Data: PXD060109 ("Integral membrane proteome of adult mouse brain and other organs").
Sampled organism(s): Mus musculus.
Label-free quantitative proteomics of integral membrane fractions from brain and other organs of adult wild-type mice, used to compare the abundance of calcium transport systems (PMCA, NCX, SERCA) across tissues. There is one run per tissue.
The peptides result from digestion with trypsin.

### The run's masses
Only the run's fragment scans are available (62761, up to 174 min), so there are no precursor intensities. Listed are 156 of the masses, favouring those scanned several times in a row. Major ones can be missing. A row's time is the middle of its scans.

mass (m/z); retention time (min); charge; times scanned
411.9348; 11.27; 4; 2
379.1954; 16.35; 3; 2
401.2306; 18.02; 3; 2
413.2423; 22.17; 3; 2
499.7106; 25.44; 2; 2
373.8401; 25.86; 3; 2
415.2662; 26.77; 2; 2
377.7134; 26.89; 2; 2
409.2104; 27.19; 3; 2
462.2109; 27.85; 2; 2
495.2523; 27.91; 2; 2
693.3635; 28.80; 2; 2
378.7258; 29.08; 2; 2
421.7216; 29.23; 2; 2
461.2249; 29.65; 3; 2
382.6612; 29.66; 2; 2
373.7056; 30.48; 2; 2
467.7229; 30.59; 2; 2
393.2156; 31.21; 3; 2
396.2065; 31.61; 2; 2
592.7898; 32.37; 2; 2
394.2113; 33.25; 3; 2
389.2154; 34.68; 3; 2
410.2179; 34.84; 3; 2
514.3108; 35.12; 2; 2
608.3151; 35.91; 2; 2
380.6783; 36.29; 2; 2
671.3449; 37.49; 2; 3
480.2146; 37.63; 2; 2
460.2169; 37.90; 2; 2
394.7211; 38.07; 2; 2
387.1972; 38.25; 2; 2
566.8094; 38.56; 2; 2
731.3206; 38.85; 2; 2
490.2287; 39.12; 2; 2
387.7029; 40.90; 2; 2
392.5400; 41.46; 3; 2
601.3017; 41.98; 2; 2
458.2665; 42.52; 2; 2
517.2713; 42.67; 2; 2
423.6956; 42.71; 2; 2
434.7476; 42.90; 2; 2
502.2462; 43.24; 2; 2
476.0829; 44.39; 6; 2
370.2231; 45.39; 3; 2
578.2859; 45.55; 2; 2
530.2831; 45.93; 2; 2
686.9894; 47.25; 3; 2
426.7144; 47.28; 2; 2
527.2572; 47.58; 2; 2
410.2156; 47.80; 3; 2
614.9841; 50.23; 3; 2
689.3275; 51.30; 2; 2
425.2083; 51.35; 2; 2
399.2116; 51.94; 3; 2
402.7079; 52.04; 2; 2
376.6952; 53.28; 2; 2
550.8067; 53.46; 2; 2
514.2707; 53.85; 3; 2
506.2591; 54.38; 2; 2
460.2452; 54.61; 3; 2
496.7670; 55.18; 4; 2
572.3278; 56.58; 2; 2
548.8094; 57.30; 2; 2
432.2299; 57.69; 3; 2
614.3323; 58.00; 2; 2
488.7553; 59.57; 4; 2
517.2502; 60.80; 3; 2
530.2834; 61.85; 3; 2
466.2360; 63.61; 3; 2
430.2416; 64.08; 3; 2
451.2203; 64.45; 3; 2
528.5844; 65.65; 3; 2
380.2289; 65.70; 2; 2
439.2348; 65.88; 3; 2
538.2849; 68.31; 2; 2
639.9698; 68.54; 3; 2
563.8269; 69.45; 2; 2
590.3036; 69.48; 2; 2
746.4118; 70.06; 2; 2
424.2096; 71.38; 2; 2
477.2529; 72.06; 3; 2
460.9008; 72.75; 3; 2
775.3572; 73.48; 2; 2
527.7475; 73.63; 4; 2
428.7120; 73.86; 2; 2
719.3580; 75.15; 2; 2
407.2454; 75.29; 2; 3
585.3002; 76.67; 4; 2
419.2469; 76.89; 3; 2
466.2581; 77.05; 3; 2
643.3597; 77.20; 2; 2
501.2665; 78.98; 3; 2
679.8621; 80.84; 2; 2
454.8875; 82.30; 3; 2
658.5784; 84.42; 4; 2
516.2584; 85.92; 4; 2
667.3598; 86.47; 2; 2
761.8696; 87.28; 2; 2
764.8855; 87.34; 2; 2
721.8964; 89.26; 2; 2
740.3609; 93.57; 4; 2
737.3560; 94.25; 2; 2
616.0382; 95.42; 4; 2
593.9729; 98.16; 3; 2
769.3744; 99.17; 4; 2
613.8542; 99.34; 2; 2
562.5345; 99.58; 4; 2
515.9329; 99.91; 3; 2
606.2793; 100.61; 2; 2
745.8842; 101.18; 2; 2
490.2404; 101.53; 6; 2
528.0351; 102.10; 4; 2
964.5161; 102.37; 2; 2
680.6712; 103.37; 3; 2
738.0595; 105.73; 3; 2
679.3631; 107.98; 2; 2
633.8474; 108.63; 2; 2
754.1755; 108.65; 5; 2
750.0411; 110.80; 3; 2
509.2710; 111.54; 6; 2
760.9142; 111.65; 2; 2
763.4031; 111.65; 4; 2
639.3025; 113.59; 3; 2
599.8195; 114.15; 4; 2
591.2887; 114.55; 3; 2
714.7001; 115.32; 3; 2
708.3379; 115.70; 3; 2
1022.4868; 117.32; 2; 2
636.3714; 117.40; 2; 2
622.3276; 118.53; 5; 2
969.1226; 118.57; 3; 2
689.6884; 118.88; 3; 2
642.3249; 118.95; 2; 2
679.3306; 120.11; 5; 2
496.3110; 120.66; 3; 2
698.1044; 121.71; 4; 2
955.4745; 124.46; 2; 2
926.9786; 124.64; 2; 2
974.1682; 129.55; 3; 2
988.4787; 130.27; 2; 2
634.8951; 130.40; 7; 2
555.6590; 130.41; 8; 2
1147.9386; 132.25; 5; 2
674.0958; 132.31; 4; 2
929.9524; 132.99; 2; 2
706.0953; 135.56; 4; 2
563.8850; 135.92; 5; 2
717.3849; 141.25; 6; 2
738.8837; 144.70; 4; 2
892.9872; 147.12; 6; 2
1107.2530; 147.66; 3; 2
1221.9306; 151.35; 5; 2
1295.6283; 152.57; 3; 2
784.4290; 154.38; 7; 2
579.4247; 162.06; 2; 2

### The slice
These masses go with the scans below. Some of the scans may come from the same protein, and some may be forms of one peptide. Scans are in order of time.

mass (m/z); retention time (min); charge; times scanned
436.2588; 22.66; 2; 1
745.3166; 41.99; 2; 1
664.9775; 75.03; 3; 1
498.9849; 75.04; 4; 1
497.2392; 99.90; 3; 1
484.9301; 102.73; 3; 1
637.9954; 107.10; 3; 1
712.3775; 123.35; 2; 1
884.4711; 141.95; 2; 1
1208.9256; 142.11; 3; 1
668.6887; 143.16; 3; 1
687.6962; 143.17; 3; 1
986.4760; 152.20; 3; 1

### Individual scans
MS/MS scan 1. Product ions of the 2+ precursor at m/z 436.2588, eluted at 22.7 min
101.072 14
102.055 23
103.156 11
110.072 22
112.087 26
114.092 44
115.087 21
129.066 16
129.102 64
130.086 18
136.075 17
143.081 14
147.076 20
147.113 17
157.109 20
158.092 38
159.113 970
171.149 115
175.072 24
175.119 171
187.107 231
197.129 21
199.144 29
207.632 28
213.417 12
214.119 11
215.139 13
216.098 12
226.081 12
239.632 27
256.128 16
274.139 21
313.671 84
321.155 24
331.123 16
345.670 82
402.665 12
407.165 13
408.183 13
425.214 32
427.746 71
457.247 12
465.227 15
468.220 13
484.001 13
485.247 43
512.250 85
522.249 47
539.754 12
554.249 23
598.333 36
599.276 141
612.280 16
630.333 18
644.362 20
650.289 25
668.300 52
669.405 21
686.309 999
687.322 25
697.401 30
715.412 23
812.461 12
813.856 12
Proposed sequence: RAQELVR
Certainty: 0.90
Protein: V-type immunoglobulin domain-containing suppressor of T-cell activation (Vsir, Q9D659)
Peak assignments: 101.072 [immonium Q]; 102.055 [immonium E]; 112.087 [immonium R-NH3]; 157.109 [y1-H2O]; 158.092 [y1-NH3]; 175.119 [y1]; 427.746 [p-NH3 2+]; 468.220 [b4-NH3]; 485.247 [b4]; 598.333 [b5]; 669.405 [a6]; 697.401 [b6]; 715.412 [y6]

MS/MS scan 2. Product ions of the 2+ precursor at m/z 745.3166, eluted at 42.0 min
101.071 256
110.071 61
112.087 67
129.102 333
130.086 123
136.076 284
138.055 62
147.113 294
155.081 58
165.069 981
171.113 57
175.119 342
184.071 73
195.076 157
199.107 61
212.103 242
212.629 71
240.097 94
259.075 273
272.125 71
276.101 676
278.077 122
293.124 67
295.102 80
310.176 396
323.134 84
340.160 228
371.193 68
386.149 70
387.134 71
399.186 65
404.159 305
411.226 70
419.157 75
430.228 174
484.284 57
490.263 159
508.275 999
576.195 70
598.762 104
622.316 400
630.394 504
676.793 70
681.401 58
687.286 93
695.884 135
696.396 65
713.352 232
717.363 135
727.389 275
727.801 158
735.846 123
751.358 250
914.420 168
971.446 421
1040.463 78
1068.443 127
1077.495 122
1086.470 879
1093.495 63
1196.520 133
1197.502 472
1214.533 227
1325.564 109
Proposed sequence: M[Oxidation]QQN[Deamidated]GYENPTYK
Certainty: 0.99
Protein: Amyloid-beta precursor protein (App, P12023)
Peak assignments: 101.071 [immonium Q]; 129.102 [y1-H2O]; 130.086 [y1-NH3]; 136.076 [immonium Y]; 147.113 [y1]; 171.113 [internal PT-CO]; 199.107 [internal PT]; 212.103 [b2-CH4SO]; 259.075 [b2-NH3]; 276.101 [b2]; 310.176 [y2]; 340.160 [b3-CH4SO]; 386.149 [b3-H2O]; 387.134 [b3-NH3]; 404.159 [b3]; 411.226 [y3]; 490.263 [y4-H2O]; 508.275 [y4]; 598.762 [y10-H2O 2+]; 622.316 [y5]; 751.358 [y6]; 914.420 [y7]; 971.446 [y8]; 1086.470 [y9]; 1196.520 [y10-H2O]; 1197.502 [y10-NH3]; 1214.533 [y10]; 1325.564 [y11-NH3]

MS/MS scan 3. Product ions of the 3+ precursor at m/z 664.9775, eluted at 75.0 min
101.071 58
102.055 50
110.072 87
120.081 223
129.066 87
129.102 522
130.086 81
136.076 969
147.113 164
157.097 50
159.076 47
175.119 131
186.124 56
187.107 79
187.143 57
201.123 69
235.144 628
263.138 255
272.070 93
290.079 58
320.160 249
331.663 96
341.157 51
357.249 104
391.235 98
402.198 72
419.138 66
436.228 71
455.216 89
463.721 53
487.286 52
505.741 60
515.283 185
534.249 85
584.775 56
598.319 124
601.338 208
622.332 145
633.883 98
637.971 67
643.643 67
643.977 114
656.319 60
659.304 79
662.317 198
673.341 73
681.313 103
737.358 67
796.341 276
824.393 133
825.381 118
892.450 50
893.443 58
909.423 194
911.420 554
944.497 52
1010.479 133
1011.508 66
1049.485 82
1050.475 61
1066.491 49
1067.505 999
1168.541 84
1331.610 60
Proposed sequence: KGTDIM[Oxidation]YTGTLDC[Carbamidomethyl]W[Dioxidation]RK
Certainty: 0.90
Protein: ADP/ATP translocase 2 (Slc25a5, P51881)
Peak assignments: 129.102 [y1-H2O]; 130.086 [y1-NH3]; 136.076 [immonium Y]; 147.113 [y1]; 159.076 [internal GT]; 186.124 [b2]; 331.663 [b6 2+]; 341.157 [y4 2+]; 402.198 [b4]; 455.216 [y6 2+]; 463.721 [b8 2+]; 487.286 [a5]; 505.741 [y7 2+]; 515.283 [b5]; 534.249 [y8 2+]; 584.775 [y9 2+]; 598.319 [b6-CH4SO]; 643.643 [p-CH4SO 3+]; 643.977 [p-CH4SO 3+ iso1]; 659.304 [p-NH3 3+]; 662.317 [b6]; 681.313 [y4]; 796.341 [y5]; 825.381 [b7]; 909.423 [y6]; 1010.479 [y7]; 1049.485 [y8-H2O]; 1050.475 [y8-NH3]; 1066.491 [b10-H2O]; 1168.541 [y9]; 1331.610 [y10]

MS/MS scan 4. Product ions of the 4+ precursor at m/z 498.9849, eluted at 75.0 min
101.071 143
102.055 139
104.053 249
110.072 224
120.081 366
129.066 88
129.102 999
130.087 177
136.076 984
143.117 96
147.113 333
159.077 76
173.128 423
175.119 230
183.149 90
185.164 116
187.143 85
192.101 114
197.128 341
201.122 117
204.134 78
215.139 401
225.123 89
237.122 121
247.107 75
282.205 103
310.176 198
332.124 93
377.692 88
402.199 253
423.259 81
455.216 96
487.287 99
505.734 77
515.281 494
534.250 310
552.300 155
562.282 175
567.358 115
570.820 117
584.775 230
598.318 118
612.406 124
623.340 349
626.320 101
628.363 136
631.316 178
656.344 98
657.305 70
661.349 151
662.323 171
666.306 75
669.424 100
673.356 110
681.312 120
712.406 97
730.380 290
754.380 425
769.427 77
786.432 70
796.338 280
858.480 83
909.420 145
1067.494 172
Same neutral mass as scan 3, at another charge and at about the same time. Shared peaks include scan 3's y1, y4, y5, y6, y6 2+, y7 2+, y8 2+ and y9 2+.
Proposed sequence: KGTDIM[Oxidation]YTGTLDC[Carbamidomethyl]W[Dioxidation]RK
Certainty: 0.90
Protein: ADP/ATP translocase 2 (Slc25a5, P51881)
Peak assignments: 104.053 [immonium M]; 129.102 [y1-H2O]; 130.087 [y1-NH3]; 136.076 [immonium Y]; 147.113 [y1]; 402.199 [b4]; 455.216 [y6 2+]; 487.287 [a5]; 505.734 [y7 2+]; 515.281 [b5]; 534.250 [y8 2+]; 584.775 [y9 2+]; 598.318 [b6-CH4SO]; 657.305 [y10-H2O 2+]; 662.323 [b6]; 666.306 [y10 2+]; 681.312 [y4]; 796.338 [y5]; 909.420 [y6]; 1067.494 [y8]

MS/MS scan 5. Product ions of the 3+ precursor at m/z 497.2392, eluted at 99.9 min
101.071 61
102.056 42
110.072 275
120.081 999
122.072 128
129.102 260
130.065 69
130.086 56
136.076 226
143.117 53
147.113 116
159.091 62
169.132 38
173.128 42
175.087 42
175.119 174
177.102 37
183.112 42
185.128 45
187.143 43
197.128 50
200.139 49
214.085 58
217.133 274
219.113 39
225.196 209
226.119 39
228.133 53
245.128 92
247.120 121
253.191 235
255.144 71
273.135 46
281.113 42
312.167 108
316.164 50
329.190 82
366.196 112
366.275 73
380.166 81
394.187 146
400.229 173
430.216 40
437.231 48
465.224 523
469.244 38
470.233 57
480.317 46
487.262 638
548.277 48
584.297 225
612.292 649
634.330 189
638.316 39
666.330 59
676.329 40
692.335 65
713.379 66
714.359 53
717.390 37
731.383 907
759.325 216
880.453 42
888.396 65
Proposed sequence: unknown

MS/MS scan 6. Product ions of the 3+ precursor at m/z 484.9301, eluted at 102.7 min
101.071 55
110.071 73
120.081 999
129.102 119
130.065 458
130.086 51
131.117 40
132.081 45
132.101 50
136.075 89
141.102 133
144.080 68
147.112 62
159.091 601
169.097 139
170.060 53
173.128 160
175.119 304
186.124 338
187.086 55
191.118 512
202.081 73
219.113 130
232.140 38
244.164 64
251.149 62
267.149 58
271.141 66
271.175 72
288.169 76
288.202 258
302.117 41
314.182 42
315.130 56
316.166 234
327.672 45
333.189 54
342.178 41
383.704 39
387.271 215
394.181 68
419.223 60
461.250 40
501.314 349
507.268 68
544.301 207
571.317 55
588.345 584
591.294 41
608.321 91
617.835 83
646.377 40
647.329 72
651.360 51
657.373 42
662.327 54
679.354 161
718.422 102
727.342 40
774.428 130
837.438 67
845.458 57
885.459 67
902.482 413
Proposed sequence: AFFK[Carbamidomethyl]GAWSNVLR
Certainty: 0.90
Protein: ADP/ATP translocase 2 (Slc25a5, P51881) (or a close relative)
Peak assignments: 120.081 [immonium F]; 159.091 [immonium W]; 175.119 [y1]; 191.118 [a2]; 202.081 [internal SN]; 219.113 [b2]; 267.149 [b4-H2O 2+]; 271.175 [y2-NH3]; 288.202 [y2]; 314.182 [internal K[Carbamidomethyl]GA]; 333.189 [internal FK[Carbamidomethyl]]; 387.271 [y3]; 461.250 [y11 3+]; 501.314 [y4]; 544.301 [y9 2+]; 571.317 [y5-NH3]; 588.345 [y5]; 591.294 [b5-NH3]; 608.321 [b5]; 617.835 [y10 2+]; 651.360 [a6]; 662.327 [b6-NH3]; 679.354 [b6]; 774.428 [y6]; 845.458 [y7]; 885.459 [y8-NH3]; 902.482 [y8]

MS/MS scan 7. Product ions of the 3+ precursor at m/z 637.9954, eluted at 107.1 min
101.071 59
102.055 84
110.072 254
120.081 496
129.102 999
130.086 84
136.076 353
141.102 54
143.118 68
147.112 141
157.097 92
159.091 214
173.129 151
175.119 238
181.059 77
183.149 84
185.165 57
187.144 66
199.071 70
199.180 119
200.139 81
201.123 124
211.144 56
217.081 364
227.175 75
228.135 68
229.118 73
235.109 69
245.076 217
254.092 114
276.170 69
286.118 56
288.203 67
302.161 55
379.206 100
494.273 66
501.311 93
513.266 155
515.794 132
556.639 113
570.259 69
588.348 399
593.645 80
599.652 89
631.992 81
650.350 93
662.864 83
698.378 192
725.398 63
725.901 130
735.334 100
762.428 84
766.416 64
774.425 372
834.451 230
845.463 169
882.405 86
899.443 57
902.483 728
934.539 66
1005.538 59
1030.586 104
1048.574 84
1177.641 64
Compared with scan 6, the neutral mass is about 459.20 Da heavier. The peaks in common include scan 6's y1, y2, y4, y5, y6, y7 and y8.
Proposed sequence: DEGSKAFFKGAWSNVLR
Certainty: 0.99
Protein: ADP/ATP translocase 2 (Slc25a5, P51881)
Peak assignments: 102.055 [immonium E]; 120.081 [immonium F]; 159.091 [immonium W]; 175.119 [y1]; 200.139 [internal KA]; 217.081 [a2]; 245.076 [b2]; 276.170 [internal FK]; 286.118 [b6-NH3 2+]; 288.203 [y2]; 379.206 [y6-NH3 2+]; 494.273 [internal KAFF]; 501.311 [y4]; 515.794 [y9 2+]; 556.639 [y15 3+]; 570.259 [b6-H2O]; 588.348 [y5]; 599.652 [y16 3+]; 631.992 [p-H2O 3+]; 662.864 [y11 2+]; 698.378 [y12 2+]; 735.334 [b7]; 762.428 [y13 2+]; 774.425 [y6]; 834.451 [y15 2+]; 845.463 [y7]; 882.405 [b8]; 902.483 [y8]; 1030.586 [y9]; 1177.641 [y10]

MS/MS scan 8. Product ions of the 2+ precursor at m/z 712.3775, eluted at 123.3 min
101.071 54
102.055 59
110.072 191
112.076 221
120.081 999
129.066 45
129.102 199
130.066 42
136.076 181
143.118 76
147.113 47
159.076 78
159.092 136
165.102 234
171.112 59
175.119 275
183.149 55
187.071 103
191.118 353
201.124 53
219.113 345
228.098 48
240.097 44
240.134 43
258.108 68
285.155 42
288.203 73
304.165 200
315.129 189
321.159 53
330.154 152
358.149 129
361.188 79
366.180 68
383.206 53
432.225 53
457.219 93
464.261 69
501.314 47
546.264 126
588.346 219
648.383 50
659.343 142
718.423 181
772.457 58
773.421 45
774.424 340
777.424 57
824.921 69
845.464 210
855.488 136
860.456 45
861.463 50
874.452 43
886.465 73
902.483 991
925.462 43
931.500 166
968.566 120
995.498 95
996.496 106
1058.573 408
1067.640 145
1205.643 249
Against scan 6, this peptide measures about 29.03 Da lighter. Shared peaks include that scan's b2, y1, y2, y4, y5, y6, y7 and y8.
Proposed sequence: AFFK[Formyl]GAWSNVLR
Certainty: 0.90
Protein: ADP/ATP translocase 2 (Slc25a5, P51881) (or a close relative)
Peak assignments: 101.071 [internal GA-CO]; 120.081 [immonium F]; 129.066 [internal GA]; 159.092 [immonium W]; 175.119 [y1]; 191.118 [a2]; 219.113 [b2]; 285.155 [internal K[Formyl]GA]; 288.203 [y2]; 304.165 [internal FK[Formyl]]; 361.188 [internal FK[Formyl]G]; 366.180 [b3]; 432.225 [internal FK[Formyl]GA]; 501.314 [y4]; 588.346 [y5]; 774.424 [y6]; 845.464 [y7]; 902.483 [y8]; 1058.573 [y9]; 1205.643 [y10]

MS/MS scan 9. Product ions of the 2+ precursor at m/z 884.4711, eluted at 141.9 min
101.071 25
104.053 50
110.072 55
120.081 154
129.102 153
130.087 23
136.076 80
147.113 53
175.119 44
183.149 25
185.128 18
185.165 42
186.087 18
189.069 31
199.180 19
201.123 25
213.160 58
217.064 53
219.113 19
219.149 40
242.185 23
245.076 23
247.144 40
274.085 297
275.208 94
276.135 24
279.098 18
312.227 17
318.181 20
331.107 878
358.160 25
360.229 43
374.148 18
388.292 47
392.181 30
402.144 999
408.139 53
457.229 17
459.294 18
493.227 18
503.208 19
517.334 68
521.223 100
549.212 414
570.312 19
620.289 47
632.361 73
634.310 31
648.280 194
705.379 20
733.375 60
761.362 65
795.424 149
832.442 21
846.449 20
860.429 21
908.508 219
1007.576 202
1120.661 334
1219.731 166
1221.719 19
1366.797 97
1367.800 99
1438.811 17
Proposed sequence: [Formyl]-GMGGAFVLVLYDEIKK
Certainty: 0.90
Protein: ADP/ATP translocase 2 (Slc25a5, P51881) (or a close relative)
Peak assignments: 104.053 [immonium M]; 120.081 [immonium F]; 129.102 [y1-H2O]; 130.087 [y1-NH3]; 136.076 [immonium Y]; 147.113 [y1]; 185.165 [internal VL-CO]; 186.087 [internal GGA]; 189.069 [a2]; 213.160 [internal VL]; 217.064 [b2]; 219.113 [internal AF]; 219.149 [internal FV-CO]; 242.185 [internal IK]; 245.076 [internal DE]; 247.144 [internal FV]; 274.085 [b3]; 275.208 [y2]; 276.135 [internal GAF]; 279.098 [internal YD]; 312.227 [internal VLV]; 318.181 [internal AFV]; 331.107 [b4]; 358.160 [internal DEI]; 360.229 [internal FVL]; 374.148 [a5]; 388.292 [y3]; 392.181 [internal LYD]; 402.144 [b5]; 408.139 [internal YDE]; 459.294 [internal FVLV]; 517.334 [y4]; 521.223 [internal LYDE]; 549.212 [b6]; 620.289 [a7]; 632.361 [y5]; 648.280 [b7]; 761.362 [b8]; 795.424 [y6]; 832.442 [a9]; 860.429 [b9]; 908.508 [y7]; 1007.576 [y8]; 1120.661 [y9]; 1219.731 [y10]; 1366.797 [y11]; 1367.800 [y11 iso1]

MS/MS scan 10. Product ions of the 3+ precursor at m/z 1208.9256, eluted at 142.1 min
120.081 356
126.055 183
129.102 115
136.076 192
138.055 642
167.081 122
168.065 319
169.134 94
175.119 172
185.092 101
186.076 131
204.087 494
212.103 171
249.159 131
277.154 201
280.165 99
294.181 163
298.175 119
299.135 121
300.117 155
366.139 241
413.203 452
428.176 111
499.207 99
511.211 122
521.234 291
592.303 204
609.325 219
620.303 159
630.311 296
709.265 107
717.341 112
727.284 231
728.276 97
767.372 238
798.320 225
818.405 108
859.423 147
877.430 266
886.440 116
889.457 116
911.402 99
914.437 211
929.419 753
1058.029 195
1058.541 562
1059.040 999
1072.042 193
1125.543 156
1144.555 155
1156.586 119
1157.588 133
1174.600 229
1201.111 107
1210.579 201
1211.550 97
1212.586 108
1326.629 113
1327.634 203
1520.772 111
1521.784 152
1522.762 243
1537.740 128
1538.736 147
Proposed sequence: YLLSDPSTPLSPPGPGDVFFPSLDPVPDSPNSEAI
Certainty: 0.90
Protein: V-type immunoglobulin domain-containing suppressor of T-cell activation (Vsir, Q9D659)
Peak assignments: 120.081 [immonium F]; 136.076 [immonium Y]; 212.103 [internal GPG]; 249.159 [a2]; 277.154 [b2]; 280.165 [internal PLS-H2O]; 294.181 [internal PVP]; 298.175 [internal PLS]; 299.135 [internal SPN]; 300.117 [internal SDP]; 413.203 [internal LSDP]; 428.176 [internal PNSE]; 511.211 [internal PDSPN]; 521.234 [internal PPGPGD]; 592.303 [b5]; 609.325 [internal PSLDPV]; 630.311 [y6]; 717.341 [y7]; 859.423 [b8-H2O]; 877.430 [b8]; 911.402 [y9-H2O]; 929.419 [y9]; 1125.543 [y11]; 1156.586 [b11-H2O]; 1157.588 [b11-H2O iso1]; 1174.600 [b11]; 1537.740 [y15]; 1538.736 [y15 iso1]

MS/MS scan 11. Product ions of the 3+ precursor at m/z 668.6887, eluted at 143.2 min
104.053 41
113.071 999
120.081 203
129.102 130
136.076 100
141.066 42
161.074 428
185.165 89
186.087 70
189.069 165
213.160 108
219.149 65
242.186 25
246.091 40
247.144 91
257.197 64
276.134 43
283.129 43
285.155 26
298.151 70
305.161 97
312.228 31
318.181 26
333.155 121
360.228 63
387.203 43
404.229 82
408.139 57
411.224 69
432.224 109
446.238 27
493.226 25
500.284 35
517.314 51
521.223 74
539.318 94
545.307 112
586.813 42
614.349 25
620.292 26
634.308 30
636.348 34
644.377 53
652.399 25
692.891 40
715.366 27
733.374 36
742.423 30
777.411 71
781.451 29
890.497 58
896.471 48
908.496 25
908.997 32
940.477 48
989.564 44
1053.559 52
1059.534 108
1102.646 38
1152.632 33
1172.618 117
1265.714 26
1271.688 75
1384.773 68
Proposed sequence: GMGGAFVLVLYDEIKKYT
Certainty: 0.99
Protein: ADP/ATP translocase 2 (Slc25a5, P51881)
Peak assignments: 104.053 [immonium M]; 120.081 [immonium F]; 136.076 [immonium Y]; 161.074 [a2]; 186.087 [internal GGA]; 189.069 [b2]; 246.091 [b3]; 276.134 [internal GAF]; 283.129 [y2]; 312.228 [internal VLV]; 318.181 [internal AFV]; 333.155 [internal GGAF]; 360.228 [internal FVL]; 408.139 [internal YDE]; 411.224 [y3]; 493.226 [a6]; 521.223 [b6]; 539.318 [y4]; 586.813 [y9 2+]; 620.292 [b7]; 636.348 [y10 2+]; 652.399 [y5]; 692.891 [y11 2+]; 715.366 [b8-H2O]; 733.374 [b8]; 742.423 [y12 2+]; 781.451 [y6]; 896.471 [y7]; 908.496 [y16 2+]; 908.997 [y16 2+ iso1]; 1059.534 [y8]; 1172.618 [y9]; 1271.688 [y10]; 1384.773 [y11]

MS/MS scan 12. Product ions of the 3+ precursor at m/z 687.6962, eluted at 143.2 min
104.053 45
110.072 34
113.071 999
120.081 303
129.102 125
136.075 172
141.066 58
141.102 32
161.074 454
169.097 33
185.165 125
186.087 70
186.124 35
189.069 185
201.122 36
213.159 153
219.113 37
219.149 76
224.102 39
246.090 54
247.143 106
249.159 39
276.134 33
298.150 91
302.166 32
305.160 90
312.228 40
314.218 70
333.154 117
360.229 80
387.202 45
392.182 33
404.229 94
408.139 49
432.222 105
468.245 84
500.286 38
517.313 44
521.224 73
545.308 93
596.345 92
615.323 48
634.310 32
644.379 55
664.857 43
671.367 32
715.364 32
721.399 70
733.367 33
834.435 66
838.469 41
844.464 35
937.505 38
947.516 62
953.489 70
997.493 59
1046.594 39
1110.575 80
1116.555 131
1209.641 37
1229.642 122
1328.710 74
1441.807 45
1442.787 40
Against scan 11, the neutral mass is about 57.02 Da heavier. The peaks in common include that scan's b2, b3, b6 and b8. Moved by the same mass: that scan's y3 to 468.245, y4 to 596.345, y6 to 838.469, y7 to 953.489, y8 to 1116.555.
Proposed sequence: GMGGAFVLVLYDEIKK[Carbamidomethyl]YT
Certainty: 0.70
Protein: ADP/ATP translocase 2 (Slc25a5, P51881), if the peptide is right
Peak assignments: 104.053 [immonium M]; 120.081 [immonium F]; 136.075 [immonium Y]; 161.074 [a2]; 186.087 [internal GGA]; 189.069 [b2]; 246.090 [b3]; 276.134 [internal GAF]; 312.228 [internal VLV]; 333.154 [internal GGAF]; 360.229 [internal FVL]; 392.182 [internal LYD]; 408.139 [internal YDE]; 468.245 [y3]; 521.224 [b6]; 596.345 [y4]; 615.323 [y9 2+]; 664.857 [y10 2+]; 715.364 [b8-H2O]; 721.399 [y11 2+]; 733.367 [b8]; 838.469 [y6]; 844.464 [y13 2+]; 953.489 [y7]; 1116.555 [y8]; 1229.642 [y9]; 1328.710 [y10]; 1441.807 [y11]

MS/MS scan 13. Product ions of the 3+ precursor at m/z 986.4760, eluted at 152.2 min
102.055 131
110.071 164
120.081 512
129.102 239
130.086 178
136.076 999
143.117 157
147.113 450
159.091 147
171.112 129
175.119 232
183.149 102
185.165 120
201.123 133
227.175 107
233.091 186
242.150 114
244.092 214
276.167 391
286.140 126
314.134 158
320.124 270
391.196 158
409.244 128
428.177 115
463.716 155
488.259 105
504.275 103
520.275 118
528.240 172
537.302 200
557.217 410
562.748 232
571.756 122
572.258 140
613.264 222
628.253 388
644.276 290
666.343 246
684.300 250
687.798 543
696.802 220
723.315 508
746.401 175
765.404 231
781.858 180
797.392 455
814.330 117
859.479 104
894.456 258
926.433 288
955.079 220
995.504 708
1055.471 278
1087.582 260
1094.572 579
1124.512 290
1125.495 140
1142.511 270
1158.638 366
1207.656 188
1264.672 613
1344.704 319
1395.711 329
Proposed sequence: M[Oxidation]PDGPVALEESYSAVMGIVTEVEQYVK
Certainty: 0.99
Protein: Cytoplasmic dynein 1 heavy chain 1 (Dync1h1, Q9JHU4)
Peak assignments: 102.055 [immonium E]; 129.102 [y1-H2O]; 130.086 [y1-NH3]; 136.076 [immonium Y]; 143.117 [internal VA-CO]; 147.113 [y1]; 171.112 [internal VA]; 201.123 [internal VT]; 391.196 [internal QYV]; 409.244 [y3]; 520.275 [y4-NH3]; 537.302 [y4]; 613.264 [b6]; 666.343 [y5]; 684.300 [b7]; 765.404 [y6]; 797.392 [b8]; 894.456 [y7]; 926.433 [b9]; 995.504 [y8]; 1055.471 [b10]; 1094.572 [y9]; 1142.511 [b11]; 1207.656 [y10]; 1264.672 [y11]; 1395.711 [y12]

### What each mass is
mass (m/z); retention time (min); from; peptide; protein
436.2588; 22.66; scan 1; RAQELVR; Vsir
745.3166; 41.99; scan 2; M[Oxidation]QQN[Deamidated]GYENPTYK; App
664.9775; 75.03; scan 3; KGTDIM[Oxidation]YTGTLDC[Carbamidomethyl]W[Dioxidation]RK; Slc25a5
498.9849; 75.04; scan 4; KGTDIM[Oxidation]YTGTLDC[Carbamidomethyl]W[Dioxidation]RK; Slc25a5
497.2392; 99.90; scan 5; unassigned; -
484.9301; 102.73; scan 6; AFFK[Carbamidomethyl]GAWSNVLR; Slc25a5 (or a close relative)
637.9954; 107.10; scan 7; DEGSKAFFKGAWSNVLR; Slc25a5
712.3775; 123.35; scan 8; AFFK[Formyl]GAWSNVLR; Slc25a5 (or a close relative)
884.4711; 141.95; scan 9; [Formyl]-GMGGAFVLVLYDEIKK; Slc25a5 (or a close relative)
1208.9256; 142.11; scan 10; YLLSDPSTPLSPPGPGDVFFPSLDPVPDSPNSEAI; Vsir
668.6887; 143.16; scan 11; GMGGAFVLVLYDEIKKYT; Slc25a5
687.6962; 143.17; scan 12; GMGGAFVLVLYDEIKK[Carbamidomethyl]YT (uncertain); Slc25a5, if the peptide is right
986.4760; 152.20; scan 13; M[Oxidation]PDGPVALEESYSAVMGIVTEVEQYVK; Dync1h1

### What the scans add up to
- Scans 1 and 10: 2 peptides of V-type immunoglobulin domain-containing suppressor of T-cell activation (Vsir, Q9D659). These scans cover residues 223-229 and 274-308 of its 308 residues.
- Scans 3, 4, 6, 7, 8, 9 and 11: 5 peptides of ADP/ATP translocase 2 (Slc25a5, P51881). These scans cover residues 245-260 and 264-298 of its 298 residues. 2 of the peptides could also come from a close relative. Scan 12 may belong here too.